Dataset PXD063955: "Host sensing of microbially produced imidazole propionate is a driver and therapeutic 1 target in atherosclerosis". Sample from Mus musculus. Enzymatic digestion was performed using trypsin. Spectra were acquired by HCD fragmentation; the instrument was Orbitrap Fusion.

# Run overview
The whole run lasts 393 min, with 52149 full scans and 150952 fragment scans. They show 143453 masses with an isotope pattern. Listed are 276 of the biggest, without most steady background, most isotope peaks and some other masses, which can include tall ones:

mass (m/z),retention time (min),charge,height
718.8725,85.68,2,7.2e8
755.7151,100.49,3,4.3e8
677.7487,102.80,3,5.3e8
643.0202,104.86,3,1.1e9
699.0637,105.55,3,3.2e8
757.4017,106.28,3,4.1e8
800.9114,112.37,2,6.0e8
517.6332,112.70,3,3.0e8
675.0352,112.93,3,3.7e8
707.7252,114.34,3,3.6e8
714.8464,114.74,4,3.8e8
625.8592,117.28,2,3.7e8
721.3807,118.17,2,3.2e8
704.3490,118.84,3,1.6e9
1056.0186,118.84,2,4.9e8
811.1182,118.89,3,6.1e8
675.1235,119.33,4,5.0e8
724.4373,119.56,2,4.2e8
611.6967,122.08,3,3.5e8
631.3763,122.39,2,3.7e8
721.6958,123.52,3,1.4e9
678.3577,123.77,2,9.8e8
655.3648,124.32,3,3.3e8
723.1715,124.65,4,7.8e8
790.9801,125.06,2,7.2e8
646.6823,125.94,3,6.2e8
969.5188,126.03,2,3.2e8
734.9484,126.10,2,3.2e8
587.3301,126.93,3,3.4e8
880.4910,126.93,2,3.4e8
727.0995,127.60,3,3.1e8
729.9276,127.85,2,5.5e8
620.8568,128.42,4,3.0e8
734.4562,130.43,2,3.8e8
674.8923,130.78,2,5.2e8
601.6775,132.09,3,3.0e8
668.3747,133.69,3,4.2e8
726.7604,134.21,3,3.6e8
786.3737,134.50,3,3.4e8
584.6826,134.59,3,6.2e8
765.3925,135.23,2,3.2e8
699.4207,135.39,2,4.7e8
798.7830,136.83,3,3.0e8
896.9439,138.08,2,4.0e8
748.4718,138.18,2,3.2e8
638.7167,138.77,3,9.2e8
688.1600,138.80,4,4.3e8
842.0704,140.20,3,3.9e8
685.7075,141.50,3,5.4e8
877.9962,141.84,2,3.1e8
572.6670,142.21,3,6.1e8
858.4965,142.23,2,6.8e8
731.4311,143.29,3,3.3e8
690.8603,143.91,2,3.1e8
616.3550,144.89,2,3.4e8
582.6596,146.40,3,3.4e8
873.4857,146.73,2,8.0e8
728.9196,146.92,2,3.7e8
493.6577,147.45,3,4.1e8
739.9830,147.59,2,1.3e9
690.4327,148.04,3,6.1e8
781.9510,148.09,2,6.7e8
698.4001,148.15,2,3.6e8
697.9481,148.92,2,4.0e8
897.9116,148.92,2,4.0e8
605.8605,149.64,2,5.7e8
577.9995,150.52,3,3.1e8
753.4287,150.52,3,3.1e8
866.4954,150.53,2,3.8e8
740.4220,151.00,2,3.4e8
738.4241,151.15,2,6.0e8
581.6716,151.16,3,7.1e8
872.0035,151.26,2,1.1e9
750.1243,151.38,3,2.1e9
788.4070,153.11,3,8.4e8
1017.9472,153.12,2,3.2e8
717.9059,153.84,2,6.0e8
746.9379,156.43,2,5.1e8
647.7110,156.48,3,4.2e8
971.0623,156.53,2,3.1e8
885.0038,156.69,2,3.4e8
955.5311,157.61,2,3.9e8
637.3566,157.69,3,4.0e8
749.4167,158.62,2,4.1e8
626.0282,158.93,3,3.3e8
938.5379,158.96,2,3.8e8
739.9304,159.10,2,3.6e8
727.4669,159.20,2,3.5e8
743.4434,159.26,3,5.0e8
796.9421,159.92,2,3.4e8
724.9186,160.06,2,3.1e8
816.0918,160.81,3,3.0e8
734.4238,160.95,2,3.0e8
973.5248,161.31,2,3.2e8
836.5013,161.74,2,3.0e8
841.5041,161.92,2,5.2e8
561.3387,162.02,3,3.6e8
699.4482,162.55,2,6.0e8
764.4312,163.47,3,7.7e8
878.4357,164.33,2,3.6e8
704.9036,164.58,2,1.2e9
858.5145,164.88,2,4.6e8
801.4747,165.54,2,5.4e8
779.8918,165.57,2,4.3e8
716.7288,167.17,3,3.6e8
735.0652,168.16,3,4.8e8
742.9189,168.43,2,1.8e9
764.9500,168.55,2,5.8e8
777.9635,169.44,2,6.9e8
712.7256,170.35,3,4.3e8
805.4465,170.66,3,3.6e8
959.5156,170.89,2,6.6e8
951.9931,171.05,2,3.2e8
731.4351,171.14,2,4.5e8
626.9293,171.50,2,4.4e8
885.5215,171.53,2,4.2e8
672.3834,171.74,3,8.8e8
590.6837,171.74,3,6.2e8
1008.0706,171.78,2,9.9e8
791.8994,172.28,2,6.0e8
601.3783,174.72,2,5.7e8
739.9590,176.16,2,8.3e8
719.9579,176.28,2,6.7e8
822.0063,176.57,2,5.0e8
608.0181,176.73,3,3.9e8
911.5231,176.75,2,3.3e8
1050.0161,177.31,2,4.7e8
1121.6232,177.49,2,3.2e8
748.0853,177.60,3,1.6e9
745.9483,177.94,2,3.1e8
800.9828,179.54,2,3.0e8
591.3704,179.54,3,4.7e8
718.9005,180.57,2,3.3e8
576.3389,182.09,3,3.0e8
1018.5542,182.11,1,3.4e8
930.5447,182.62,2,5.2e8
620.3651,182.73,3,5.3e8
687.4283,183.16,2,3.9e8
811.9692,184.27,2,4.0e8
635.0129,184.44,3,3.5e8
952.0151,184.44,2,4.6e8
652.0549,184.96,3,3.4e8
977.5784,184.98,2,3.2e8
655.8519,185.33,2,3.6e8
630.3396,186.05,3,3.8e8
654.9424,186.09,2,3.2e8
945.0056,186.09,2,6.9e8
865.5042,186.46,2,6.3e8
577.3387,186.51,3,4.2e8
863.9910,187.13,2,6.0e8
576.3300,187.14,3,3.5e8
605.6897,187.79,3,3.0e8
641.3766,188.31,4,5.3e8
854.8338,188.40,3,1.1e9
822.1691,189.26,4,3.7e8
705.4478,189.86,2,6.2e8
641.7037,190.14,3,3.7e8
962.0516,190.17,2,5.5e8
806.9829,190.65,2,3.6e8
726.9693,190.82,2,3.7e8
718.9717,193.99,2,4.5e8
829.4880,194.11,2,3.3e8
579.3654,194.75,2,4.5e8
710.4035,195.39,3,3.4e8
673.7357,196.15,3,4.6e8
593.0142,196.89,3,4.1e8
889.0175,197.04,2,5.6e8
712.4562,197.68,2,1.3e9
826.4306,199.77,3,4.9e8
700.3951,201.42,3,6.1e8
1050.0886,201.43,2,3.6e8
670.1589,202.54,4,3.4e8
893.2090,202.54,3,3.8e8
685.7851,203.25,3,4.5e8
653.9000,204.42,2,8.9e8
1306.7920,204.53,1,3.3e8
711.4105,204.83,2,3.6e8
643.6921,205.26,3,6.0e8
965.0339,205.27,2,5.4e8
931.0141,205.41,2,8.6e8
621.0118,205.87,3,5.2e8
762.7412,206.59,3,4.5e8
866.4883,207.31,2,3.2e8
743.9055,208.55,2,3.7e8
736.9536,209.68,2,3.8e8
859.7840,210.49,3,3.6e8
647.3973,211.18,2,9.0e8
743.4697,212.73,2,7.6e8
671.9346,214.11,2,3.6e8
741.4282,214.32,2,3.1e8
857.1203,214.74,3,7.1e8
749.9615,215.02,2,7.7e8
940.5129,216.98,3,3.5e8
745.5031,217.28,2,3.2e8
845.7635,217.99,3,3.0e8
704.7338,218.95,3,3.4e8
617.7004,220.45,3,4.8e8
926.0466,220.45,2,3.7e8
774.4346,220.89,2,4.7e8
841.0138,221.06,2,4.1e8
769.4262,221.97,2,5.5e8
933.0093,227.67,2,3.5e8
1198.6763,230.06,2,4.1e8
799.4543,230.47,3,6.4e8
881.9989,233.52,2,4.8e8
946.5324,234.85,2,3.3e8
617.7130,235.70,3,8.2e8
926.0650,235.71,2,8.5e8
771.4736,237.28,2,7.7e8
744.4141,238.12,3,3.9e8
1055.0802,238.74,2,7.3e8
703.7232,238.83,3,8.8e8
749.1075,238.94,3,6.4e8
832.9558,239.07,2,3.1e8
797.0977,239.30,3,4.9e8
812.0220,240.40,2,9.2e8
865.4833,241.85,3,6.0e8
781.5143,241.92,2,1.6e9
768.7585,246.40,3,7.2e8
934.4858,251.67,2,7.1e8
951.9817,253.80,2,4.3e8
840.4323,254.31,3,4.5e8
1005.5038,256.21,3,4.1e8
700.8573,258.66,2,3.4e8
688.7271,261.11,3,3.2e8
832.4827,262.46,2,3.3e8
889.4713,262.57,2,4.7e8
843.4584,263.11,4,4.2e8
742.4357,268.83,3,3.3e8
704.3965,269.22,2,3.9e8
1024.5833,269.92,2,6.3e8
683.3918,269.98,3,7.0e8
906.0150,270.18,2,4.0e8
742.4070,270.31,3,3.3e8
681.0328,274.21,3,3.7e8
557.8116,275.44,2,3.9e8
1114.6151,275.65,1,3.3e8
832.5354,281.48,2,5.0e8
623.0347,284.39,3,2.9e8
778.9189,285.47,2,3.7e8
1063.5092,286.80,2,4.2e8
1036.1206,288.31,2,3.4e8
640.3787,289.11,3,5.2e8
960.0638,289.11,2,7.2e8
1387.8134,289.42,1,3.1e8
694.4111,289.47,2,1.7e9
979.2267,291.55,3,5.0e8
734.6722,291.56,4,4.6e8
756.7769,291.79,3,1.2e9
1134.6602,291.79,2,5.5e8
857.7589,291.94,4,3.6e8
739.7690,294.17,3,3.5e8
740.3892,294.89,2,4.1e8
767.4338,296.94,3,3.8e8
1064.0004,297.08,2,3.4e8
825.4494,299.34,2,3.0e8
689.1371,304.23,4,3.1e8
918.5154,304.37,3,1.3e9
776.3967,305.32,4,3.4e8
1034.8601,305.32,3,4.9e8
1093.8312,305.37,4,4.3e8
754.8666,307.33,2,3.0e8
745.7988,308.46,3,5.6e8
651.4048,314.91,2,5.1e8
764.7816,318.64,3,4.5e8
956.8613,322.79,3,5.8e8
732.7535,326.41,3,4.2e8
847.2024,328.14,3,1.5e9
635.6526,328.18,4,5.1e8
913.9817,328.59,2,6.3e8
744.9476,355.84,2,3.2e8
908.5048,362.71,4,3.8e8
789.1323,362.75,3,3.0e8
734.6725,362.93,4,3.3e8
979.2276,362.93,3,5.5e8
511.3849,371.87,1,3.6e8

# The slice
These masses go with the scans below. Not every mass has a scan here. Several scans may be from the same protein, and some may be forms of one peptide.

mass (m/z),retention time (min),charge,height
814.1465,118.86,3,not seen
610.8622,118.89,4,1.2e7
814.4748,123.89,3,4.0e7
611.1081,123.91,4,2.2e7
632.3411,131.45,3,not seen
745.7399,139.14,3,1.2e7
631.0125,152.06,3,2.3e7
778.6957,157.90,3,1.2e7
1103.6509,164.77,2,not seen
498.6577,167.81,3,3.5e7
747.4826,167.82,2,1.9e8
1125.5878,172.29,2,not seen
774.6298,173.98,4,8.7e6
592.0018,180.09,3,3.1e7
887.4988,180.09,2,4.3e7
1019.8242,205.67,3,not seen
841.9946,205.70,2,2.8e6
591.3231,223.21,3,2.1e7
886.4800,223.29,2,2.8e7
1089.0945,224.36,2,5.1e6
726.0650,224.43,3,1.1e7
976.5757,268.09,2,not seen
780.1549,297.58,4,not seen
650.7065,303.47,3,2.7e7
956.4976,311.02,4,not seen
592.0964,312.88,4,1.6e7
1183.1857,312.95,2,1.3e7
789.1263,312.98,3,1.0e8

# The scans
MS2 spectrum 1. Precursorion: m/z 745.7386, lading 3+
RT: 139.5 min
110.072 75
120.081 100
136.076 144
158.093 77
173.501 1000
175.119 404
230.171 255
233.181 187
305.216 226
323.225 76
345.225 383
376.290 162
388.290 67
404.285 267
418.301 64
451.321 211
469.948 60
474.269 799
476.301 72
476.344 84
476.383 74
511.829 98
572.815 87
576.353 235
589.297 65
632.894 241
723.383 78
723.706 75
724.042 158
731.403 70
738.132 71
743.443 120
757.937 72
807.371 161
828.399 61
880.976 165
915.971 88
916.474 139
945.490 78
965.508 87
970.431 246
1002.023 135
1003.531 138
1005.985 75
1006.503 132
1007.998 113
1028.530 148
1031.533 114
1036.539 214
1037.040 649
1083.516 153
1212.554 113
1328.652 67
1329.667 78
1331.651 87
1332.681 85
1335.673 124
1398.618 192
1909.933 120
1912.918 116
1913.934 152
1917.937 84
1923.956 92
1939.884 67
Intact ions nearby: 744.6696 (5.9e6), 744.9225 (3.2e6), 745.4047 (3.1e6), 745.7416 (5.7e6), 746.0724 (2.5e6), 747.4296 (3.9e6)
Labelled peaks: no assignments
Putative peptide: no peptide assigned

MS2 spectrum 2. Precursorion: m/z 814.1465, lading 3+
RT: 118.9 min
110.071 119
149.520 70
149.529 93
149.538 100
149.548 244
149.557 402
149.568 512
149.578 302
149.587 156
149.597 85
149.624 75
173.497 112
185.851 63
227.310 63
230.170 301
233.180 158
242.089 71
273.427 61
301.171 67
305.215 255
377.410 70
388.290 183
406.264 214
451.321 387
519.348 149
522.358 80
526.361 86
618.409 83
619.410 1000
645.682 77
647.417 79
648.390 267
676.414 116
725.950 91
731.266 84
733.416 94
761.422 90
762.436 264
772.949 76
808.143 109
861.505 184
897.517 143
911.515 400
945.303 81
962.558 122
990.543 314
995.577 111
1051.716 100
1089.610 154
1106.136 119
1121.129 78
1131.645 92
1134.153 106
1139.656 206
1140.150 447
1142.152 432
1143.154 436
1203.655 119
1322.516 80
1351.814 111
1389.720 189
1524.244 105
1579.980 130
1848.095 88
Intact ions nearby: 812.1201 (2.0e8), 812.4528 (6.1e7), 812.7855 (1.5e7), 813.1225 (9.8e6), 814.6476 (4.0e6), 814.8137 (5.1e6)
Labelled peaks: 305.215 = tag ion | 406.264 = b1 | 451.321 = y1 | 519.348 = b2 | 522.358 = y2 | 526.361 = y4^2 | 619.410 = y3 | 648.390 = b3 | 676.414 = y7^2 | 725.950 = y8^2 | 733.416 = int(NGEK[+304.2071]) | 762.436 = b4 | 808.143 = parent-H2O^3 | 861.505 = b5 | 911.515 = b11^2 | 990.543 = b6 | 1051.716 = y4 | 1089.610 = b7 | 1203.655 = b8 | 1351.814 = y7 | 1389.720 = b10
Putative peptide: [+304.2071]-TLENVEVNGEK[+304.2071]PAK[+304.2071]
Match confidence: very strong, 99%

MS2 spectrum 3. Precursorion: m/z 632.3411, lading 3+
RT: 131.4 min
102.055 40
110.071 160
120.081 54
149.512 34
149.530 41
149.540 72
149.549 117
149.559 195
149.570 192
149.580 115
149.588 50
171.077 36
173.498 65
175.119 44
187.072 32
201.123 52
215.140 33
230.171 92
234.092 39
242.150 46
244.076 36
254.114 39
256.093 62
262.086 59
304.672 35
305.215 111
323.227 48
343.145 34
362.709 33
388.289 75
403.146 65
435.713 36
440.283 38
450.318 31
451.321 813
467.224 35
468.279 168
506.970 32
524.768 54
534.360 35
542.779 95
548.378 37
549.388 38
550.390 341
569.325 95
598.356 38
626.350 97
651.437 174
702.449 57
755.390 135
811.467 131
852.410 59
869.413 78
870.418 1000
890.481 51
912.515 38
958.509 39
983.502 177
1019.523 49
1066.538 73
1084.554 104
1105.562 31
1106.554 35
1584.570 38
Labelled peaks: 102.055 = imm(E) | 187.072 = int(GE) | 201.123 = int(TV) | 215.140 = int(LT) | 234.092 = int(TC[+57.0215]-CO) | 244.076 = int(TC[+57.0215]-H2O) | 262.086 = int(TC[+57.0215]) | 305.215 = tag ion | 403.146 = int(TGED) | 440.283 = a1 | 451.321 = y1 | 468.279 = b1 | 550.390 = y2 | 569.325 = b2 | 598.356 = a3 | 626.350 = b3 | 651.437 = y3 | 755.390 = b4 | 811.467 = y4 | 852.410 = b5-H2O | 870.418 = b5 | 912.515 = y5 | 983.502 = b6 | 1066.538 = b7-H2O | 1084.554 = b7
Putative peptide: [+304.2071]-YTGEDLTC[+57.0215]TVK[+304.2071]
Match confidence: very strong, 99%

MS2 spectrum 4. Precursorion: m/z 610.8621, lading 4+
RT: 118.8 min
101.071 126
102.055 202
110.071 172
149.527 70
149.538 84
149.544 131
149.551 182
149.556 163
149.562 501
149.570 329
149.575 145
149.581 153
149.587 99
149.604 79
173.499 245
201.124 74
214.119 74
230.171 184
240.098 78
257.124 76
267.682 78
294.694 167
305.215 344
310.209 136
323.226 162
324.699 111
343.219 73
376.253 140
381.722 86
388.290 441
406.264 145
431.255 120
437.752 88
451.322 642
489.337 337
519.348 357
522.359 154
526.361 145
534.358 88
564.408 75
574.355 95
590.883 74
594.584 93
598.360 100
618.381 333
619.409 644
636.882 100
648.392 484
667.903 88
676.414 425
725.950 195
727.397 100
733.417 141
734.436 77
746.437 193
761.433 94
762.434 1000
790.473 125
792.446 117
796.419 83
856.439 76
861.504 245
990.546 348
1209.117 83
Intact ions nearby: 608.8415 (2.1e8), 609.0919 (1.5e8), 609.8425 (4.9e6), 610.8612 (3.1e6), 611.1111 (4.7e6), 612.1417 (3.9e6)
Same neutral mass as scan 2, in a different charge state and at about the same time. Shared peaks include that scan's b5, b6, y1, y2, y3, y4^2, y7^2 and y8^2.
Labelled peaks: 102.055 = imm(E) | 214.119 = int(NV) | 305.215 = tag ion | 310.209 = y3^2 | 406.264 = b1 | 451.322 = y1 | 519.348 = b2 | 522.359 = y2 | 526.361 = y4^2 | 590.883 = y5^2 | 598.360 = y11^3 | 619.409 = y3 | 648.392 = b3 | 667.903 = y7-NH3^2 | 676.414 = y7^2 | 725.950 = y8^2 | 733.417 = int(NGEK[+304.2071]) | 734.436 = a4 | 762.434 = b4 | 790.473 = y9^2 | 861.504 = b5 | 990.546 = b6
Putative peptide: [+304.2071]-TLENVEVNGEK[+304.2071]PAK[+304.2071]
Match confidence: very strong, 99%

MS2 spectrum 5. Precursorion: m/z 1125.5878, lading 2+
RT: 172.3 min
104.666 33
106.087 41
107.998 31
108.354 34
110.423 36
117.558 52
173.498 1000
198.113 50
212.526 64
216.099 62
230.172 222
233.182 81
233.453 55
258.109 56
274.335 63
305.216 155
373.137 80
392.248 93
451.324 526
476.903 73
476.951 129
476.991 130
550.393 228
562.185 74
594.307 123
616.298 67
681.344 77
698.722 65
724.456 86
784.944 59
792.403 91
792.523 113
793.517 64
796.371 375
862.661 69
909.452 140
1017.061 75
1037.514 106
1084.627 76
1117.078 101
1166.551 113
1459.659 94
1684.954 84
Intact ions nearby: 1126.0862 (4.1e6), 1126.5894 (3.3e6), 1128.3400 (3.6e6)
Labelled peaks: 305.216 = tag ion | 392.248 = b1 | 451.324 = y1 | 550.393 = y2 | 594.307 = b3 | 681.344 = b4 | 792.523 = y4 | 796.371 = b5 | 909.452 = b6 | 1037.514 = b7 | 1084.627 = y6 | 1117.078 = parent-NH3^2 | 1166.551 = b8
Putative peptide: [+304.2071]-SSDSDLQEYELEVK[+304.2071]
Match confidence: very strong, 99%

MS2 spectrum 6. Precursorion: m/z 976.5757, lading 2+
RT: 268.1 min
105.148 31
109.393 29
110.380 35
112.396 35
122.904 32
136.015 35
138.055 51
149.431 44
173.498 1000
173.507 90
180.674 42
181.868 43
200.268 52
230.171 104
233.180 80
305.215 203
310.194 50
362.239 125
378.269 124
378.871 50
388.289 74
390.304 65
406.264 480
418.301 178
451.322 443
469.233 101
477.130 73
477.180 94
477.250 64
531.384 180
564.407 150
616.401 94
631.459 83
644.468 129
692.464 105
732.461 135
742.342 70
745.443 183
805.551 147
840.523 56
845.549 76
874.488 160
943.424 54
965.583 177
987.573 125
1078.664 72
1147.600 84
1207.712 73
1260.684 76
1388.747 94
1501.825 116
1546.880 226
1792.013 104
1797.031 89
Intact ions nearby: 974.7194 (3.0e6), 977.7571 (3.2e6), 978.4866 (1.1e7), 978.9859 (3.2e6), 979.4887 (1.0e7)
Labelled peaks: 305.215 = tag ion | 378.269 = a1 | 406.264 = b1 | 451.322 = y1 | 469.233 = int(PLEE) | 564.407 = y2 | 616.401 = b3 | 692.464 = y3 | 742.342 = int(PLEELC[+57.0215]) | 745.443 = b4 | 805.551 = y4 | 874.488 = b5 | 965.583 = y5 | 987.573 = b6 | 1078.664 = y6 | 1147.600 = b7 | 1207.712 = y7 | 1260.684 = b8 | 1388.747 = b9 | 1501.825 = b10 | 1546.880 = y10
Putative peptide: [+304.2071]-TPLEELC[+57.0215]LQIK[+304.2071]
Match confidence: very strong, 99%

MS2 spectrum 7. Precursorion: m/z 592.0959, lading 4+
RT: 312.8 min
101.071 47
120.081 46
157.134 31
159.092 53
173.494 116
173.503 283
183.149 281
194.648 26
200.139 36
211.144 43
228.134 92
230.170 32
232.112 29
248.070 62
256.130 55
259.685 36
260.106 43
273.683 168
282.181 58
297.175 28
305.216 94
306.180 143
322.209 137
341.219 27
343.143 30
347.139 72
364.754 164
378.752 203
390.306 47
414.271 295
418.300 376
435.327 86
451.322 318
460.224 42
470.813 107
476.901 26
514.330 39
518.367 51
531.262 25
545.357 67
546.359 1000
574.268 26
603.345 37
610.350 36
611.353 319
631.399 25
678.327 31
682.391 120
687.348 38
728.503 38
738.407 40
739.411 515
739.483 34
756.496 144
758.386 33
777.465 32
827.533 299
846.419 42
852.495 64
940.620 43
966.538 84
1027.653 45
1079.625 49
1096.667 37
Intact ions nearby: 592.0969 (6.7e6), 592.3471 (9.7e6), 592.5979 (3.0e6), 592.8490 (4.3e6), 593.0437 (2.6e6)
Labelled peaks: 101.071 = imm(Q) | 183.149 = int(PI-CO) | 200.139 = int(LN-CO) | 211.144 = int(PI) | 228.134 = int(LN) | 232.112 = int(C[+57.0215]V-CO) | 248.070 = int(SC[+57.0215]) | 260.106 = int(C[+57.0215]V) | 282.181 = int(PIA) | 305.216 = tag ion | 306.180 = y2^2 | 341.219 = int(LNI) | 347.139 = int(SC[+57.0215]V) | 390.306 = a1 | 418.300 = b1 | 451.322 = y1 | 460.224 = int(LSC[+57.0215]V) | 518.367 = a2 | 546.359 = b2 | 611.353 = y2 | 682.391 = y3 | 728.503 = a4 | 739.411 = y4 | 756.496 = b4 | 827.533 = b5 | 852.495 = y5 | 940.620 = b6 | 966.538 = y6 | 1027.653 = b7 | 1079.625 = y7
Putative peptide: [+304.2071]-LQPIALSC[+57.0215]VLNIGAC[+57.0215]K[+304.2071]
Match confidence: very strong, 99%

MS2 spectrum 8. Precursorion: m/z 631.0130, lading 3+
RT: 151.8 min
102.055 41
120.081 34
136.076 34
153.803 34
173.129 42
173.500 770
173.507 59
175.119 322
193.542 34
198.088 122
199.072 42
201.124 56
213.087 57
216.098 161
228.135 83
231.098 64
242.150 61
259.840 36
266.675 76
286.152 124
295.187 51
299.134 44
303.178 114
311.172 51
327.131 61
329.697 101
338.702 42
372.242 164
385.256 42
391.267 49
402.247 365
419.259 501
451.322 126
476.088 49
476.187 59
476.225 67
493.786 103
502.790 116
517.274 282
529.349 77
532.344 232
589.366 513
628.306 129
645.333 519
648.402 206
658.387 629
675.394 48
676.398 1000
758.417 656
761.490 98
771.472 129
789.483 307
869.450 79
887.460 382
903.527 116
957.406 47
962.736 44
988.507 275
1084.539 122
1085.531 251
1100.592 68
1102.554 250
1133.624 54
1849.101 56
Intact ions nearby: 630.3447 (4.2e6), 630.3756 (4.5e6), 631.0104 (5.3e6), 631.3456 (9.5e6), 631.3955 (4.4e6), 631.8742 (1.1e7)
Labelled peaks: 102.055 = imm(E) | 173.129 = int(SI-CO) | 175.119 = y1 | 198.088 = int(NT-H2O) | 201.124 = int(SI) | 213.087 = int(TE-H2O) | 216.098 = int(NT) | 228.135 = int(IN) | 231.098 = int(TE) | 242.150 = int(LQ) | 286.152 = y2-NH3 | 303.178 = y2 | 391.267 = a1 | 402.247 = y3 | 419.259 = b1 | 517.274 = y4 | 532.344 = b2 | 589.366 = b3 | 628.306 = y5-NH3 | 645.333 = y5 | 648.402 = a4 | 658.387 = b4-H2O | 676.398 = b4 | 758.417 = y6 | 761.490 = a5 | 771.472 = b5-H2O | 789.483 = b5 | 869.450 = y7-H2O | 887.460 = y7 | 903.527 = b6 | 988.507 = y8 | 1084.539 = y9-H2O | 1085.531 = y9-NH3 | 1102.554 = y9 | 1133.624 = b8
Putative peptide: [+304.2071]-NLGSINTELQDVQR
Match confidence: very strong, 99%

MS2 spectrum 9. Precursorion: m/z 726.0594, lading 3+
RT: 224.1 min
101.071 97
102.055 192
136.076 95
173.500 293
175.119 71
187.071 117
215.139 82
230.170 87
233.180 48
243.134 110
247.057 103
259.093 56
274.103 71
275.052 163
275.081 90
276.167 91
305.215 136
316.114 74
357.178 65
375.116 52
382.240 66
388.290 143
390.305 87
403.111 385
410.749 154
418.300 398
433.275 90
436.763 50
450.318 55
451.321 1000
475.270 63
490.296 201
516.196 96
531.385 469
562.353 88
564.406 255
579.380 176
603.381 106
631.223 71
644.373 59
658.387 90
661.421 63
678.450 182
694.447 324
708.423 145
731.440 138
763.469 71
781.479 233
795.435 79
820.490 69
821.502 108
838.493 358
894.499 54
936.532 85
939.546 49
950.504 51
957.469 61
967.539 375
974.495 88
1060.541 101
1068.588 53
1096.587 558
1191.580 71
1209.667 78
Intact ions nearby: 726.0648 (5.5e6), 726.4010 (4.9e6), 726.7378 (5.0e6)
Labelled peaks: 102.055 = imm(E) | 136.076 = imm(Y) | 187.071 = int(GE) | 215.139 = int(EL-CO) | 243.134 = int(EL) | 259.093 = int(EE) | 274.103 = int(SGE) | 275.081 = int(C[+57.0215]N) | 305.215 = tag ion | 316.114 = int(GEE) | 390.305 = a1 | 418.300 = b1 | 451.321 = y1 | 531.385 = b2 | 564.406 = y2 | 661.421 = y3-NH3 | 678.450 = y3 | 694.447 = b3 | 763.469 = b4-H2O | 781.479 = b4 | 820.490 = b5-H2O | 838.493 = b5 | 939.546 = a6 | 950.504 = y5-NH3 | 967.539 = b6 | 1068.588 = a7 | 1096.587 = b7 | 1209.667 = b8
Putative peptide: [+304.2071]-IIYSGEELEC[+57.0215]NLK[+304.2071]
Match confidence: strong, 90%

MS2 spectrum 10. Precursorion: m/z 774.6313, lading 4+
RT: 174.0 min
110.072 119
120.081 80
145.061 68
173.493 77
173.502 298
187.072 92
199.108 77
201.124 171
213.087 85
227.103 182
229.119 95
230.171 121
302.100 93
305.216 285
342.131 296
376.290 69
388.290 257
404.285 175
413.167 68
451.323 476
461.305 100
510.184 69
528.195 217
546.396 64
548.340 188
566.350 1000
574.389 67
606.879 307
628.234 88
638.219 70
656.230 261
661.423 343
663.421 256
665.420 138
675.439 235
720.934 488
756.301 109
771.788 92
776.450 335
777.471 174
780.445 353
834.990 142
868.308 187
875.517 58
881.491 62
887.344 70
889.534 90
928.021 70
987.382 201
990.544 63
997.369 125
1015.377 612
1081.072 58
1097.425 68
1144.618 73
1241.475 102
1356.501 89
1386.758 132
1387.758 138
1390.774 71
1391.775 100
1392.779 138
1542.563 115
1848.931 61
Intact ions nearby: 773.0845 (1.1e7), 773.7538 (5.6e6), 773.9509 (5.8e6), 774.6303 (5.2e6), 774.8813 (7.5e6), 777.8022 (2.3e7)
Labelled peaks: 110.072 = imm(H) | 120.081 = imm(F) | 145.061 = a2 | 187.072 = int(DA) | 199.108 = int(PE-CO) | 201.124 = int(DI-CO) | 213.087 = int(PD) | 227.103 = int(PE) | 229.119 = int(DI) | 302.100 = int(DAD) | 305.216 = tag ion | 342.131 = int(PED) | 413.167 = int(PEDA) | 451.323 = y1 | 528.195 = int(PEDAD) | 546.396 = int(LK[+304.2071]) | 548.340 = y2-H2O | 566.350 = y2 | 606.879 = y5^2 | 628.234 = a7 | 638.219 = b7-H2O | 656.230 = b7 | 661.423 = int(DLK[+304.2071]) | 663.421 = y6^2 | 665.420 = y3 | 720.934 = y7^2 | 771.788 = b15^2 | 776.450 = int(DLK[+304.2071]D) | 777.471 = y8^2 | 780.445 = y4 | 834.990 = y9^2 | 868.308 = b9 | 928.021 = y11^2 | 987.382 = a10 | 997.369 = b10-H2O | 1015.377 = b10 | 1241.475 = b12 | 1356.501 = b13 | 1542.563 = b15
Putative peptide: DGSGDSHPDFPEDADIDLK[+304.2071]DVDK[+304.2071]
Match confidence: very strong, 99%

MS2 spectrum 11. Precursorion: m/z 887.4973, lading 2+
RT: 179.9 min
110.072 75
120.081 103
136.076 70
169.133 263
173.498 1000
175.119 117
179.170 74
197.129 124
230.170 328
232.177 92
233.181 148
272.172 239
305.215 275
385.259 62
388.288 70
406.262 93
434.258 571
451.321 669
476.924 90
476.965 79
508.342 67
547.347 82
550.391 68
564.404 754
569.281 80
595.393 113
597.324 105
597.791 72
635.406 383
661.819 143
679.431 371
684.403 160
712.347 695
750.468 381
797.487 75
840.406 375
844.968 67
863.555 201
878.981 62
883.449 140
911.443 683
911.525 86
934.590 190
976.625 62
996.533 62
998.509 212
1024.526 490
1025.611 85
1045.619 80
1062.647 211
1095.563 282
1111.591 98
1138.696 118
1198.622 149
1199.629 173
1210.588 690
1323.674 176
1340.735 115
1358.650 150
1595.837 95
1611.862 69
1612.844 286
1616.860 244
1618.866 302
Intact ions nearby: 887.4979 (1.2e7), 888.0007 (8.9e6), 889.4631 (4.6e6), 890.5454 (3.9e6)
Labelled peaks: 136.076 = imm(Y) | 305.215 = tag ion | 406.262 = a1 | 434.258 = b1 | 451.321 = y1 | 564.404 = y2 | 597.324 = b2 | 679.431 = y3 | 712.347 = b3 | 750.468 = y4 | 840.406 = b4 | 863.555 = y5 | 878.981 = parent-NH3^2 | 883.449 = a5 | 911.443 = b5 | 934.590 = y6 | 996.533 = a6 | 1024.526 = b6 | 1045.619 = y7-NH3 | 1062.647 = y7 | 1095.563 = b7 | 1210.588 = b8 | 1323.674 = b9 | 1340.735 = y9
Putative peptide: [+304.2071]-EYDQALADLK[+304.2071]
Match confidence: very strong, 99%
Probably co-isolated: [+304.2071]-ELHINLIPSK[+304.2071] [z=2] - 635.406 = y3 | 684.403 = b3 | 797.487 = b4 | 911.525 = b5

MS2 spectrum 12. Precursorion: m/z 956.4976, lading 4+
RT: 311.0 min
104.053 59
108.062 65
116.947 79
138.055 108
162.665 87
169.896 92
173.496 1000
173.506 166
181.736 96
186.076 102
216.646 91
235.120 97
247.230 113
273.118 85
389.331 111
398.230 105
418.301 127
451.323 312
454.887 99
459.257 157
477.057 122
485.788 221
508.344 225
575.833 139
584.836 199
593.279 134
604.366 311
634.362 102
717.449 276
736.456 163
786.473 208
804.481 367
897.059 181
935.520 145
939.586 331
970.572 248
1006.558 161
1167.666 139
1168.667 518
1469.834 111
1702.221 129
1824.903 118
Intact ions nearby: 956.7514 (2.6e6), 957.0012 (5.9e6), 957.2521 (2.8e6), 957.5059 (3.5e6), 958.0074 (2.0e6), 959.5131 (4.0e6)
Labelled peaks: 104.053 = imm(M) | 235.120 = int(PH) | 451.323 = y1 | 485.788 = y6^2 | 508.344 = y2 | 575.833 = y8-H2O^2 | 584.836 = y8^2 | 604.366 = b3 | 717.449 = b4 | 736.456 = y4 | 786.473 = b5-H2O | 804.481 = b5 | 935.520 = b6 | 970.572 = y6 | 1006.558 = b7 | 1168.667 = y8 | 1469.834 = y11
Putative peptide: [+304.2071]-EGLLSMANAGPNTNGSQFFITTVPTPHLDGK[+304.2071]
Match confidence: strong, 90%

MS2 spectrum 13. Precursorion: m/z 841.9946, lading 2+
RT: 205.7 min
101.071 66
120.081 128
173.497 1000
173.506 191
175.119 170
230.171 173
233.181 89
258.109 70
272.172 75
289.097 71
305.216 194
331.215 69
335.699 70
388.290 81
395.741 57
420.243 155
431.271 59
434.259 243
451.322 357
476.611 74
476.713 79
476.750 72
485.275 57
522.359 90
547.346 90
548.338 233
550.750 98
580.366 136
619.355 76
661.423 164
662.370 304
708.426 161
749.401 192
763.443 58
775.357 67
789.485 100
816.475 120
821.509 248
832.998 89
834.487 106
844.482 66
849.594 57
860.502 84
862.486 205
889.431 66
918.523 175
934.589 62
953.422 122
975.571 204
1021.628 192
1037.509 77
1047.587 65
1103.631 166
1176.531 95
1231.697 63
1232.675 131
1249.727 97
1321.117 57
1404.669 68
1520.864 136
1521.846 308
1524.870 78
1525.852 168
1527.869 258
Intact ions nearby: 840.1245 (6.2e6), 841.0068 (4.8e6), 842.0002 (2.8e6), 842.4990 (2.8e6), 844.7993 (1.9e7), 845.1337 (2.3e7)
Labelled peaks: 101.071 = imm(Q) | 305.216 = tag ion | 434.259 = b1 | 451.322 = y1 | 547.346 = b2 | 580.366 = y2 | 662.370 = b3 | 708.426 = y3 | 749.401 = b4 | 821.509 = y4 | 832.998 = parent-H2O^2 | 834.487 = a5 | 844.482 = b5-H2O | 862.486 = b5 | 934.589 = y5 | 975.571 = b6 | 1021.628 = y6 | 1103.631 = b7 | 1232.675 = b8 | 1249.727 = y8
Putative peptide: [+304.2071]-ELDSLLQEK[+304.2071]
Match confidence: very strong, 99%

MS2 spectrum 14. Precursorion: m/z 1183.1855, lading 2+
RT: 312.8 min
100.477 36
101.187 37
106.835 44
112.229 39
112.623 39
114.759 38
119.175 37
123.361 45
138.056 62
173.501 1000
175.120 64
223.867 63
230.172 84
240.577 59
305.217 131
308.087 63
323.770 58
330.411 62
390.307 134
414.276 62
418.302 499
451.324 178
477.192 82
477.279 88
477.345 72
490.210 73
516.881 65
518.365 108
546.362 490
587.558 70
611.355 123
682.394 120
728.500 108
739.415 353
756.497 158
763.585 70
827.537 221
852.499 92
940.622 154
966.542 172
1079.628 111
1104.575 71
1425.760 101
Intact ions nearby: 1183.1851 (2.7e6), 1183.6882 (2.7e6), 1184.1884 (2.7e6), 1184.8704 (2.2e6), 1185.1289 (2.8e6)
The same neutral mass as scan 7, at another charge and at about the same time. Shared peaks include scan 7's b6, y1, y2, y3, y4, y5, y6 and y7.
Labelled peaks: 305.217 = tag ion | 390.307 = a1 | 418.302 = b1 | 451.324 = y1 | 518.365 = a2 | 546.362 = b2 | 611.355 = y2 | 682.394 = y3 | 728.500 = a4 | 739.415 = y4 | 756.497 = b4 | 827.537 = b5 | 852.499 = y5 | 940.622 = b6 | 966.542 = y6 | 1079.628 = y7 | 1425.760 = y10
Putative peptide: [+304.2071]-LQPIALSC[+57.0215]VLNIGAC[+57.0215]K[+304.2071]
Match confidence: very strong, 99%

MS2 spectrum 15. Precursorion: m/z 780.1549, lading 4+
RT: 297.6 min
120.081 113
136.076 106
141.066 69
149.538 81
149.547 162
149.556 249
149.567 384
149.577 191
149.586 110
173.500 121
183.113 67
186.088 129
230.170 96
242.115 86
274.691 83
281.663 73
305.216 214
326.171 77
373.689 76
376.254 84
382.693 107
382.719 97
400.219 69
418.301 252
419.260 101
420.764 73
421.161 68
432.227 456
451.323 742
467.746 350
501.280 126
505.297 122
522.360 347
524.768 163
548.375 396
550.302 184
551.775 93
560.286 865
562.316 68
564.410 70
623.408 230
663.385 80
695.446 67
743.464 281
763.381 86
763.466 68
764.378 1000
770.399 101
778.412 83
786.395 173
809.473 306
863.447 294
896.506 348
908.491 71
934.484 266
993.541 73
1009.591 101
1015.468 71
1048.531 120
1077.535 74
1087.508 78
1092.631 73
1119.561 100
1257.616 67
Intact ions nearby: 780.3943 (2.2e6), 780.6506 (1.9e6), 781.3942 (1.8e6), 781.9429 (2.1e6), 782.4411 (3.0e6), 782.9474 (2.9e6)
Labelled peaks: no assignments
Putative peptide: no peptide assigned
Seems to contain ions of: [+304.2071]-AEGSDVANAVLDGADC[+57.0215]IM[+15.9949]LSGETAK[+304.2071] [z=4] - 451.323 = y1 | 505.297 = b2 | 522.360 = y2 | 562.316 = b3 | 623.408 = y3 | 764.378 = b5 | 809.473 = y5 | 863.447 = b6 | 896.506 = y6 | 934.484 = b7 | 1009.591 = y7 | 1119.561 = b9

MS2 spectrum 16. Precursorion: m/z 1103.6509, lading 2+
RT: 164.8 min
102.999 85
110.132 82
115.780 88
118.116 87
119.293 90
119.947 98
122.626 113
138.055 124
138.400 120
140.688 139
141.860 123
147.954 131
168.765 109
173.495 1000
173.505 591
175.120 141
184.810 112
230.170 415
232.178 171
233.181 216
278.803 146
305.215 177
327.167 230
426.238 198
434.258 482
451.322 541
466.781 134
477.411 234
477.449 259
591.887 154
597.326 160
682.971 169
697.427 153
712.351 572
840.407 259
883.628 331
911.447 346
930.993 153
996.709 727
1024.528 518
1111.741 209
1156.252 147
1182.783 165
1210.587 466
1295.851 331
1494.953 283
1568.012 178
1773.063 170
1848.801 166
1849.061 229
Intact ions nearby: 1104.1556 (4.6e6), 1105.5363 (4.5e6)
Relative to scan 11, the neutral mass is about 432.31 Da heavier. The peaks in common include that scan's b1, b2, b3, b4, b5, b6, b8 and y1. Moved by the same mass: that scan's y2 to 996.709 (y3 here), y3 to 1111.741 (y4 here), y4 to 1182.783 (y5 here), y5 to 1295.851 (y6 here), y7 to 1494.953 (y8 here).
Labelled peaks: 305.215 = tag ion | 434.258 = b1 | 451.322 = y1 | 591.887 = y5^2 | 597.326 = b2 | 712.351 = b3 | 840.407 = b4 | 883.628 = y2 | 911.447 = b5 | 996.709 = y3 | 1024.528 = b6 | 1111.741 = y4 | 1182.783 = y5 | 1210.587 = b8 | 1295.851 = y6 | 1494.953 = y8 | 1773.063 = y10
Putative peptide: [+304.2071]-EYDQALADLK[+304.2071]K[+304.2071]
Match confidence: very strong, 99%

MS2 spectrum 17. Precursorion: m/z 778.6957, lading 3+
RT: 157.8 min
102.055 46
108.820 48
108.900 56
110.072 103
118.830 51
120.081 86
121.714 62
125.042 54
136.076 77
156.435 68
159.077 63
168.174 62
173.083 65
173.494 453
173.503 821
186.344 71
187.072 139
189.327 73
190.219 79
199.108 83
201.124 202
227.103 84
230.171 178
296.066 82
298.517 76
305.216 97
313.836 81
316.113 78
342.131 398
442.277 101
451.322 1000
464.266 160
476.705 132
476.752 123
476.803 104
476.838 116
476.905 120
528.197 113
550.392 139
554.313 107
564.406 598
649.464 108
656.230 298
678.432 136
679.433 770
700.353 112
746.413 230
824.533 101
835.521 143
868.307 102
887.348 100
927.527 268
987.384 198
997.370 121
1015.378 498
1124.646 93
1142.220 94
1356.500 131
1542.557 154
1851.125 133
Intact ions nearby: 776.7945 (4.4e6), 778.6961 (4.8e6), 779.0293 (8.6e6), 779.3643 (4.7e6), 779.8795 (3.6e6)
Relative to scan 10, this peptide measures about 761.43 Da lighter. Shared peaks include scan 10's b7, b9, b10, b13, b15 and y1.
Labelled peaks: 102.055 = imm(E) | 110.072 = imm(H) | 120.081 = imm(F) | 305.216 = tag ion | 316.113 = int(EDA) | 342.131 = int(PED) | 451.322 = y1 | 528.197 = int(PEDAD) | 564.406 = y2 | 656.230 = b7 | 679.433 = y3 | 868.307 = b9 | 987.384 = a10 | 997.370 = b10-H2O | 1015.378 = b10 | 1356.500 = b13 | 1542.557 = b15
Putative peptide: DGSGDSHPDFPEDADIDLK[+304.2071]
Match confidence: strong, 90%

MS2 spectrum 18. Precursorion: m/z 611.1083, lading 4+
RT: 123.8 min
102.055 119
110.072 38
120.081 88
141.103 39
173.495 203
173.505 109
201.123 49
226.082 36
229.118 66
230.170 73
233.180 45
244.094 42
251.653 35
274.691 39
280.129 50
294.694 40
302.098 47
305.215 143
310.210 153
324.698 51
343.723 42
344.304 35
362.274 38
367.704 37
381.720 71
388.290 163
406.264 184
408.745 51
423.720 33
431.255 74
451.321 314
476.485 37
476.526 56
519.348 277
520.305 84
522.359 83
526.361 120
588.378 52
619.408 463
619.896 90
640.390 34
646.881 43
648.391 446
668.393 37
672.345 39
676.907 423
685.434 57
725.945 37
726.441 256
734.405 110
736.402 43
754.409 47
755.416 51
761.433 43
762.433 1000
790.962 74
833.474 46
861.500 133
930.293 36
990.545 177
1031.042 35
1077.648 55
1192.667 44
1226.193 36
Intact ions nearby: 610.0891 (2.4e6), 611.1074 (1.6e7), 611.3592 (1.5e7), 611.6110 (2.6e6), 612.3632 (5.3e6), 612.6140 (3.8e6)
Relative to scan 4, this peptide measures about 0.98 Da heavier. Shared peaks include scan 4's b4, b5, b6, y1, y2, y3, y3^2 and y4^2. Shifted by that mass, divided by the ion's charge: scan 4's y7^2 to 676.907, y8^2 to 726.441, y9^2 to 790.962.
Labelled peaks: 102.055 = imm(E) | 201.123 = int(VE-CO) | 226.082 = int(EN-H2O) | 229.118 = int(VE) | 244.094 = int(EN) | 302.098 = int(N[+0.9840]GE) | 305.215 = tag ion | 310.210 = y3^2 | 406.264 = b1 | 451.321 = y1 | 519.348 = b2 | 522.359 = y2 | 526.361 = y4^2 | 619.408 = y3 | 648.391 = b3 | 668.393 = y7-NH3^2 | 676.907 = y7^2 | 726.441 = y8^2 | 734.405 = int(N[+0.9840]GEK[+304.2071]) | 762.433 = b4 | 790.962 = y9^2 | 861.500 = b5 | 990.545 = b6
Putative peptide: [+304.2071]-TLENVEVN[+0.9840]GEK[+304.2071]PAK[+304.2071]
Match confidence: strong, 85%

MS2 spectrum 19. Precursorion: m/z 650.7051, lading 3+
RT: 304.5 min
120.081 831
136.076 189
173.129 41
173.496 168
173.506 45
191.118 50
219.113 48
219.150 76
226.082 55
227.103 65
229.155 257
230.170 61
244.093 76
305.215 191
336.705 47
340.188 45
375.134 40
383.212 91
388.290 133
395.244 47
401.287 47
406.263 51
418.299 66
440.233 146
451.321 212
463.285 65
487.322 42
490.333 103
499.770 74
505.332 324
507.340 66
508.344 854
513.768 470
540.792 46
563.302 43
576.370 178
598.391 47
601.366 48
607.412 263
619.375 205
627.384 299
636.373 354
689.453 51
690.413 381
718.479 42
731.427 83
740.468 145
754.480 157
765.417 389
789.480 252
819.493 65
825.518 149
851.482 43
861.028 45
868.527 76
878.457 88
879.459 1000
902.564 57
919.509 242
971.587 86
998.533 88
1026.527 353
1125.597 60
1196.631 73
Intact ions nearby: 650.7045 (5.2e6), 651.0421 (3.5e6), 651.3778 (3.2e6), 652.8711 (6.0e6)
Labelled peaks: 136.076 = imm(Y) | 305.215 = tag ion | 401.287 = y3 | 463.285 = b2 | 576.370 = b3 | 627.384 = y5 | 689.453 = b4 | 740.468 = y6 | 868.527 = y7 | 919.509 = b6
Putative peptide: [+304.2071]-ASLLDDYQLPEILR
Match confidence: strong, 90%

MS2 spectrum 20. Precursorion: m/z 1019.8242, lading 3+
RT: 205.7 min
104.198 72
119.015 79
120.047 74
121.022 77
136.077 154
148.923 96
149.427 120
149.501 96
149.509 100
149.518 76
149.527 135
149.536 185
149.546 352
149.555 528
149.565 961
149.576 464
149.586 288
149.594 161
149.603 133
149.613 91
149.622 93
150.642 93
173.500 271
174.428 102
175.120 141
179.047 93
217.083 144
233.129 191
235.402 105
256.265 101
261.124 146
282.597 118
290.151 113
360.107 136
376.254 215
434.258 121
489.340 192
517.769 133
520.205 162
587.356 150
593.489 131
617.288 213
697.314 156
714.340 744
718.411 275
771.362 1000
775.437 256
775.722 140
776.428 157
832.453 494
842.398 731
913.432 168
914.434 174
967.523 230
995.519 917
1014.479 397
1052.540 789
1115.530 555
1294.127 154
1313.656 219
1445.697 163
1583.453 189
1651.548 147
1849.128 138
Labelled peaks: 136.077 = imm(Y) | 175.120 = y1 | 217.083 = int(SE) | 233.129 = int(PY-CO) | 261.124 = int(PY) | 376.254 = b1 | 489.340 = b2 | 617.288 = y5 | 697.314 = y6-NH3 | 714.340 = y6 | 718.411 = b4 | 771.362 = y7 | 775.437 = b5 | 832.453 = b6 | 842.398 = y8 | 913.432 = y9 | 914.434 = y9 isotope | 967.523 = a7 | 995.519 = b7 | 1014.479 = y10 | 1052.540 = b8 | 1115.530 = y11
Putative peptide: [+304.2071]-ALNDGGYGPYSDVSEITTAAGPPGQC[+57.0215]R
Match confidence: very strong, 99%

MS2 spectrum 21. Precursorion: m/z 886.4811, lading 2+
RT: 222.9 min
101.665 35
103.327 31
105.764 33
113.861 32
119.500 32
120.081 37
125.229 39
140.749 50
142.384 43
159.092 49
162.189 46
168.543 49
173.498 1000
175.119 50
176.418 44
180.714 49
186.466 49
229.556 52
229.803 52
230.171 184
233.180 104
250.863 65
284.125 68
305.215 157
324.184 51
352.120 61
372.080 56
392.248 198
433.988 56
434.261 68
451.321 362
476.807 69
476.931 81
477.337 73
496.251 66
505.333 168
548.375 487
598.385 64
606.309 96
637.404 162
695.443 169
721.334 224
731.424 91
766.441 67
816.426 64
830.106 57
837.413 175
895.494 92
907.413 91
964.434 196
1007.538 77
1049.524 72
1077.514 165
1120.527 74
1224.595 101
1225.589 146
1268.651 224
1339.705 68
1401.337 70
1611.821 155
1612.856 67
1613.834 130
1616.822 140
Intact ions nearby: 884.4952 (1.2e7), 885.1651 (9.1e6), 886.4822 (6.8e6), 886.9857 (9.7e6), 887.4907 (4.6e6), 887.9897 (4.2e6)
Labelled peaks: 120.081 = imm(F) | 159.092 = imm(W) | 305.215 = tag ion | 434.261 = b1 | 451.321 = y1 | 548.375 = y2 | 606.309 = b3 | 695.443 = y3 | 721.334 = b4 | 907.413 = b5 | 964.434 = b6 | 1049.524 = a7 | 1077.514 = b7 | 1224.595 = b8 | 1225.589 = b8 isotope
Putative peptide: [+304.2071]-EGDDWGIFPK[+304.2071]
Match confidence: very strong, 99%

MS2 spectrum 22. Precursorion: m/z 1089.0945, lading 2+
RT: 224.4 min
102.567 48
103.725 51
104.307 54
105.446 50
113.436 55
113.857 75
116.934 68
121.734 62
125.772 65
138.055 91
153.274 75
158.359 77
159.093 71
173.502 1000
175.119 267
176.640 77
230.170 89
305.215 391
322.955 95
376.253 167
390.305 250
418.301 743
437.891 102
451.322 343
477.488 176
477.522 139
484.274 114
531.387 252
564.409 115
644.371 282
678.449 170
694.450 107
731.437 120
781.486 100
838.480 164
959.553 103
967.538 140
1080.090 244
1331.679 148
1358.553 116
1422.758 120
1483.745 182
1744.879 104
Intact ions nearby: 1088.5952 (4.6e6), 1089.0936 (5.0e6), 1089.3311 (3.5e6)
Labelled peaks: 305.215 = tag ion | 390.305 = a1 | 418.301 = b1 | 451.322 = y1 | 531.387 = b2 | 564.409 = y2 | 678.449 = y3 | 694.450 = b3 | 781.486 = b4 | 838.480 = y4 | 967.538 = b6 | 1080.090 = parent-NH3^2
Putative peptide: [+304.2071]-IIYSGEELEC[+57.0215]NLK[+304.2071] with an M+1 precursor
Match confidence: very strong, 99%

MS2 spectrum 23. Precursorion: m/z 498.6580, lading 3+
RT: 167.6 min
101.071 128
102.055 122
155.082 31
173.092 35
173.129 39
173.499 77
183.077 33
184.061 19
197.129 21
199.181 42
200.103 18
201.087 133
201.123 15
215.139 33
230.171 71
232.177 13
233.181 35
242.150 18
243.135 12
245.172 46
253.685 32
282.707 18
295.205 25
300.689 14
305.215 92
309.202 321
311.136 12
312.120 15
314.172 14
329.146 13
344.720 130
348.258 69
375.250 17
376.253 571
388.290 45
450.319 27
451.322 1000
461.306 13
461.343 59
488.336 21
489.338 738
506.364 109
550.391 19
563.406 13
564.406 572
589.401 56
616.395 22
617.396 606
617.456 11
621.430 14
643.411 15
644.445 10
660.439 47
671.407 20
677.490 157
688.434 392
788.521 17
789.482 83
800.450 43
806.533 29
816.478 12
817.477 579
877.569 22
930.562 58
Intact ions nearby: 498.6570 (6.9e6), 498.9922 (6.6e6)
Labelled peaks: 101.071 = imm(Q) | 102.055 = imm(E) | 173.092 = int(AE-CO) | 183.077 = int(AE-H2O) | 200.103 = int(QA) | 201.087 = int(AE) | 215.139 = int(EL-CO) | 242.150 = int(IQ) | 243.135 = int(EL) | 282.707 = y2^2 | 305.215 = tag ion | 311.136 = int(QAE-H2O) | 314.172 = int(AEL) | 329.146 = int(QAE) | 348.258 = a1 | 376.253 = b1 | 451.322 = y1 | 461.343 = a2 | 489.338 = b2 | 564.406 = y2 | 589.401 = a3 | 617.396 = b3 | 660.439 = a4 | 671.407 = b4-NH3 | 677.490 = y3 | 688.434 = b4 | 788.521 = y4-H2O | 789.482 = a5 | 800.450 = b5-NH3 | 806.533 = y4 | 817.477 = b5 | 877.569 = y5 | 930.562 = b6
Putative peptide: [+304.2071]-AIQAELLK[+304.2071]
Match confidence: very strong, 99%

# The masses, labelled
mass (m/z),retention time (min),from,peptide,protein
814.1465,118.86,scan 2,[+304.2071]-TLENVEVNGEK[+304.2071]PAK[+304.2071],Ppid
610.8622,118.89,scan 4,[+304.2071]-TLENVEVNGEK[+304.2071]PAK[+304.2071],Ppid
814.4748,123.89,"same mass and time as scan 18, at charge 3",[+304.2071]-TLENVEVN[+0.9840]GEK[+304.2071]PAK[+304.2071],Ppid
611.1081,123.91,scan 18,[+304.2071]-TLENVEVN[+0.9840]GEK[+304.2071]PAK[+304.2071],Ppid
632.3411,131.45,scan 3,[+304.2071]-YTGEDLTC[+57.0215]TVK[+304.2071],Fndc3b
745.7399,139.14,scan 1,unknown,-
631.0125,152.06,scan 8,[+304.2071]-NLGSINTELQDVQR,Sec22b
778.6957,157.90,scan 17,DGSGDSHPDFPEDADIDLK[+304.2071],Ppid
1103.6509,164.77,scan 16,[+304.2071]-EYDQALADLK[+304.2071]K[+304.2071],Ppid
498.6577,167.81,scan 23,[+304.2071]-AIQAELLK[+304.2071],Ppid
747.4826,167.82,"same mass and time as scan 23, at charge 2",[+304.2071]-AIQAELLK[+304.2071],Ppid
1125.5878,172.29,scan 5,[+304.2071]-SSDSDLQEYELEVK[+304.2071],Fndc3b
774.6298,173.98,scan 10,DGSGDSHPDFPEDADIDLK[+304.2071]DVDK[+304.2071],Ppid
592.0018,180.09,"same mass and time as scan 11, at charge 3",[+304.2071]-EYDQALADLK[+304.2071],Ppid
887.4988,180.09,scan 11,[+304.2071]-EYDQALADLK[+304.2071],Ppid
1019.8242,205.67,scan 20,[+304.2071]-ALNDGGYGPYSDVSEITTAAGPPGQC[+57.0215]R,Fndc3b
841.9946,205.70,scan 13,[+304.2071]-ELDSLLQEK[+304.2071],Dhx36
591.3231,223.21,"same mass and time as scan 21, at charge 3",[+304.2071]-EGDDWGIFPK[+304.2071],Ppid
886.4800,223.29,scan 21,[+304.2071]-EGDDWGIFPK[+304.2071],Ppid
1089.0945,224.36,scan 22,[+304.2071]-IIYSGEELEC[+57.0215]NLK[+304.2071] with an M+1 precursor,Fndc3b
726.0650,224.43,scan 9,[+304.2071]-IIYSGEELEC[+57.0215]NLK[+304.2071],Fndc3b
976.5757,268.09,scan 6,[+304.2071]-TPLEELC[+57.0215]LQIK[+304.2071],Dhx36
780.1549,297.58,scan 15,unknown,-
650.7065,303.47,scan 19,[+304.2071]-ASLLDDYQLPEILR,Dhx36
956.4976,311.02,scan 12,[+304.2071]-EGLLSMANAGPNTNGSQFFITTVPTPHLDGK[+304.2071],Ppid
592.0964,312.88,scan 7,[+304.2071]-LQPIALSC[+57.0215]VLNIGAC[+57.0215]K[+304.2071],Ppid
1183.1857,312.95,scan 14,[+304.2071]-LQPIALSC[+57.0215]VLNIGAC[+57.0215]K[+304.2071],Ppid
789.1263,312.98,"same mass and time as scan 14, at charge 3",[+304.2071]-LQPIALSC[+57.0215]VLNIGAC[+57.0215]K[+304.2071],Ppid

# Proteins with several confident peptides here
- Scans 2, 4, 7, 10, 11, 12, 14, 16, 17, 18, 21 and 23: 9 peptides of Peptidyl-prolyl cis-trans isomerase D (Ppid, Q9CR16). These scans cover residues 115-145, 161-174, 186-218, 268-283, 322-332 and 342-349 of its 370 residues.
- Scans 3, 5, 9, 20 and 22: 4 peptides of Fibronectin type III domain-containing protein 3B (Fndc3b, Q6NWW9). These scans cover residues 260-273, 334-346, 529-539 and 748-774 of its 1207 residues.
- Scans 6, 13 and 19: 3 peptides of ATP-dependent DNA/RNA helicase DHX36 (Dhx36, Q8VHK9). These scans cover residues 613-637 and 945-953 of its 1001 residues.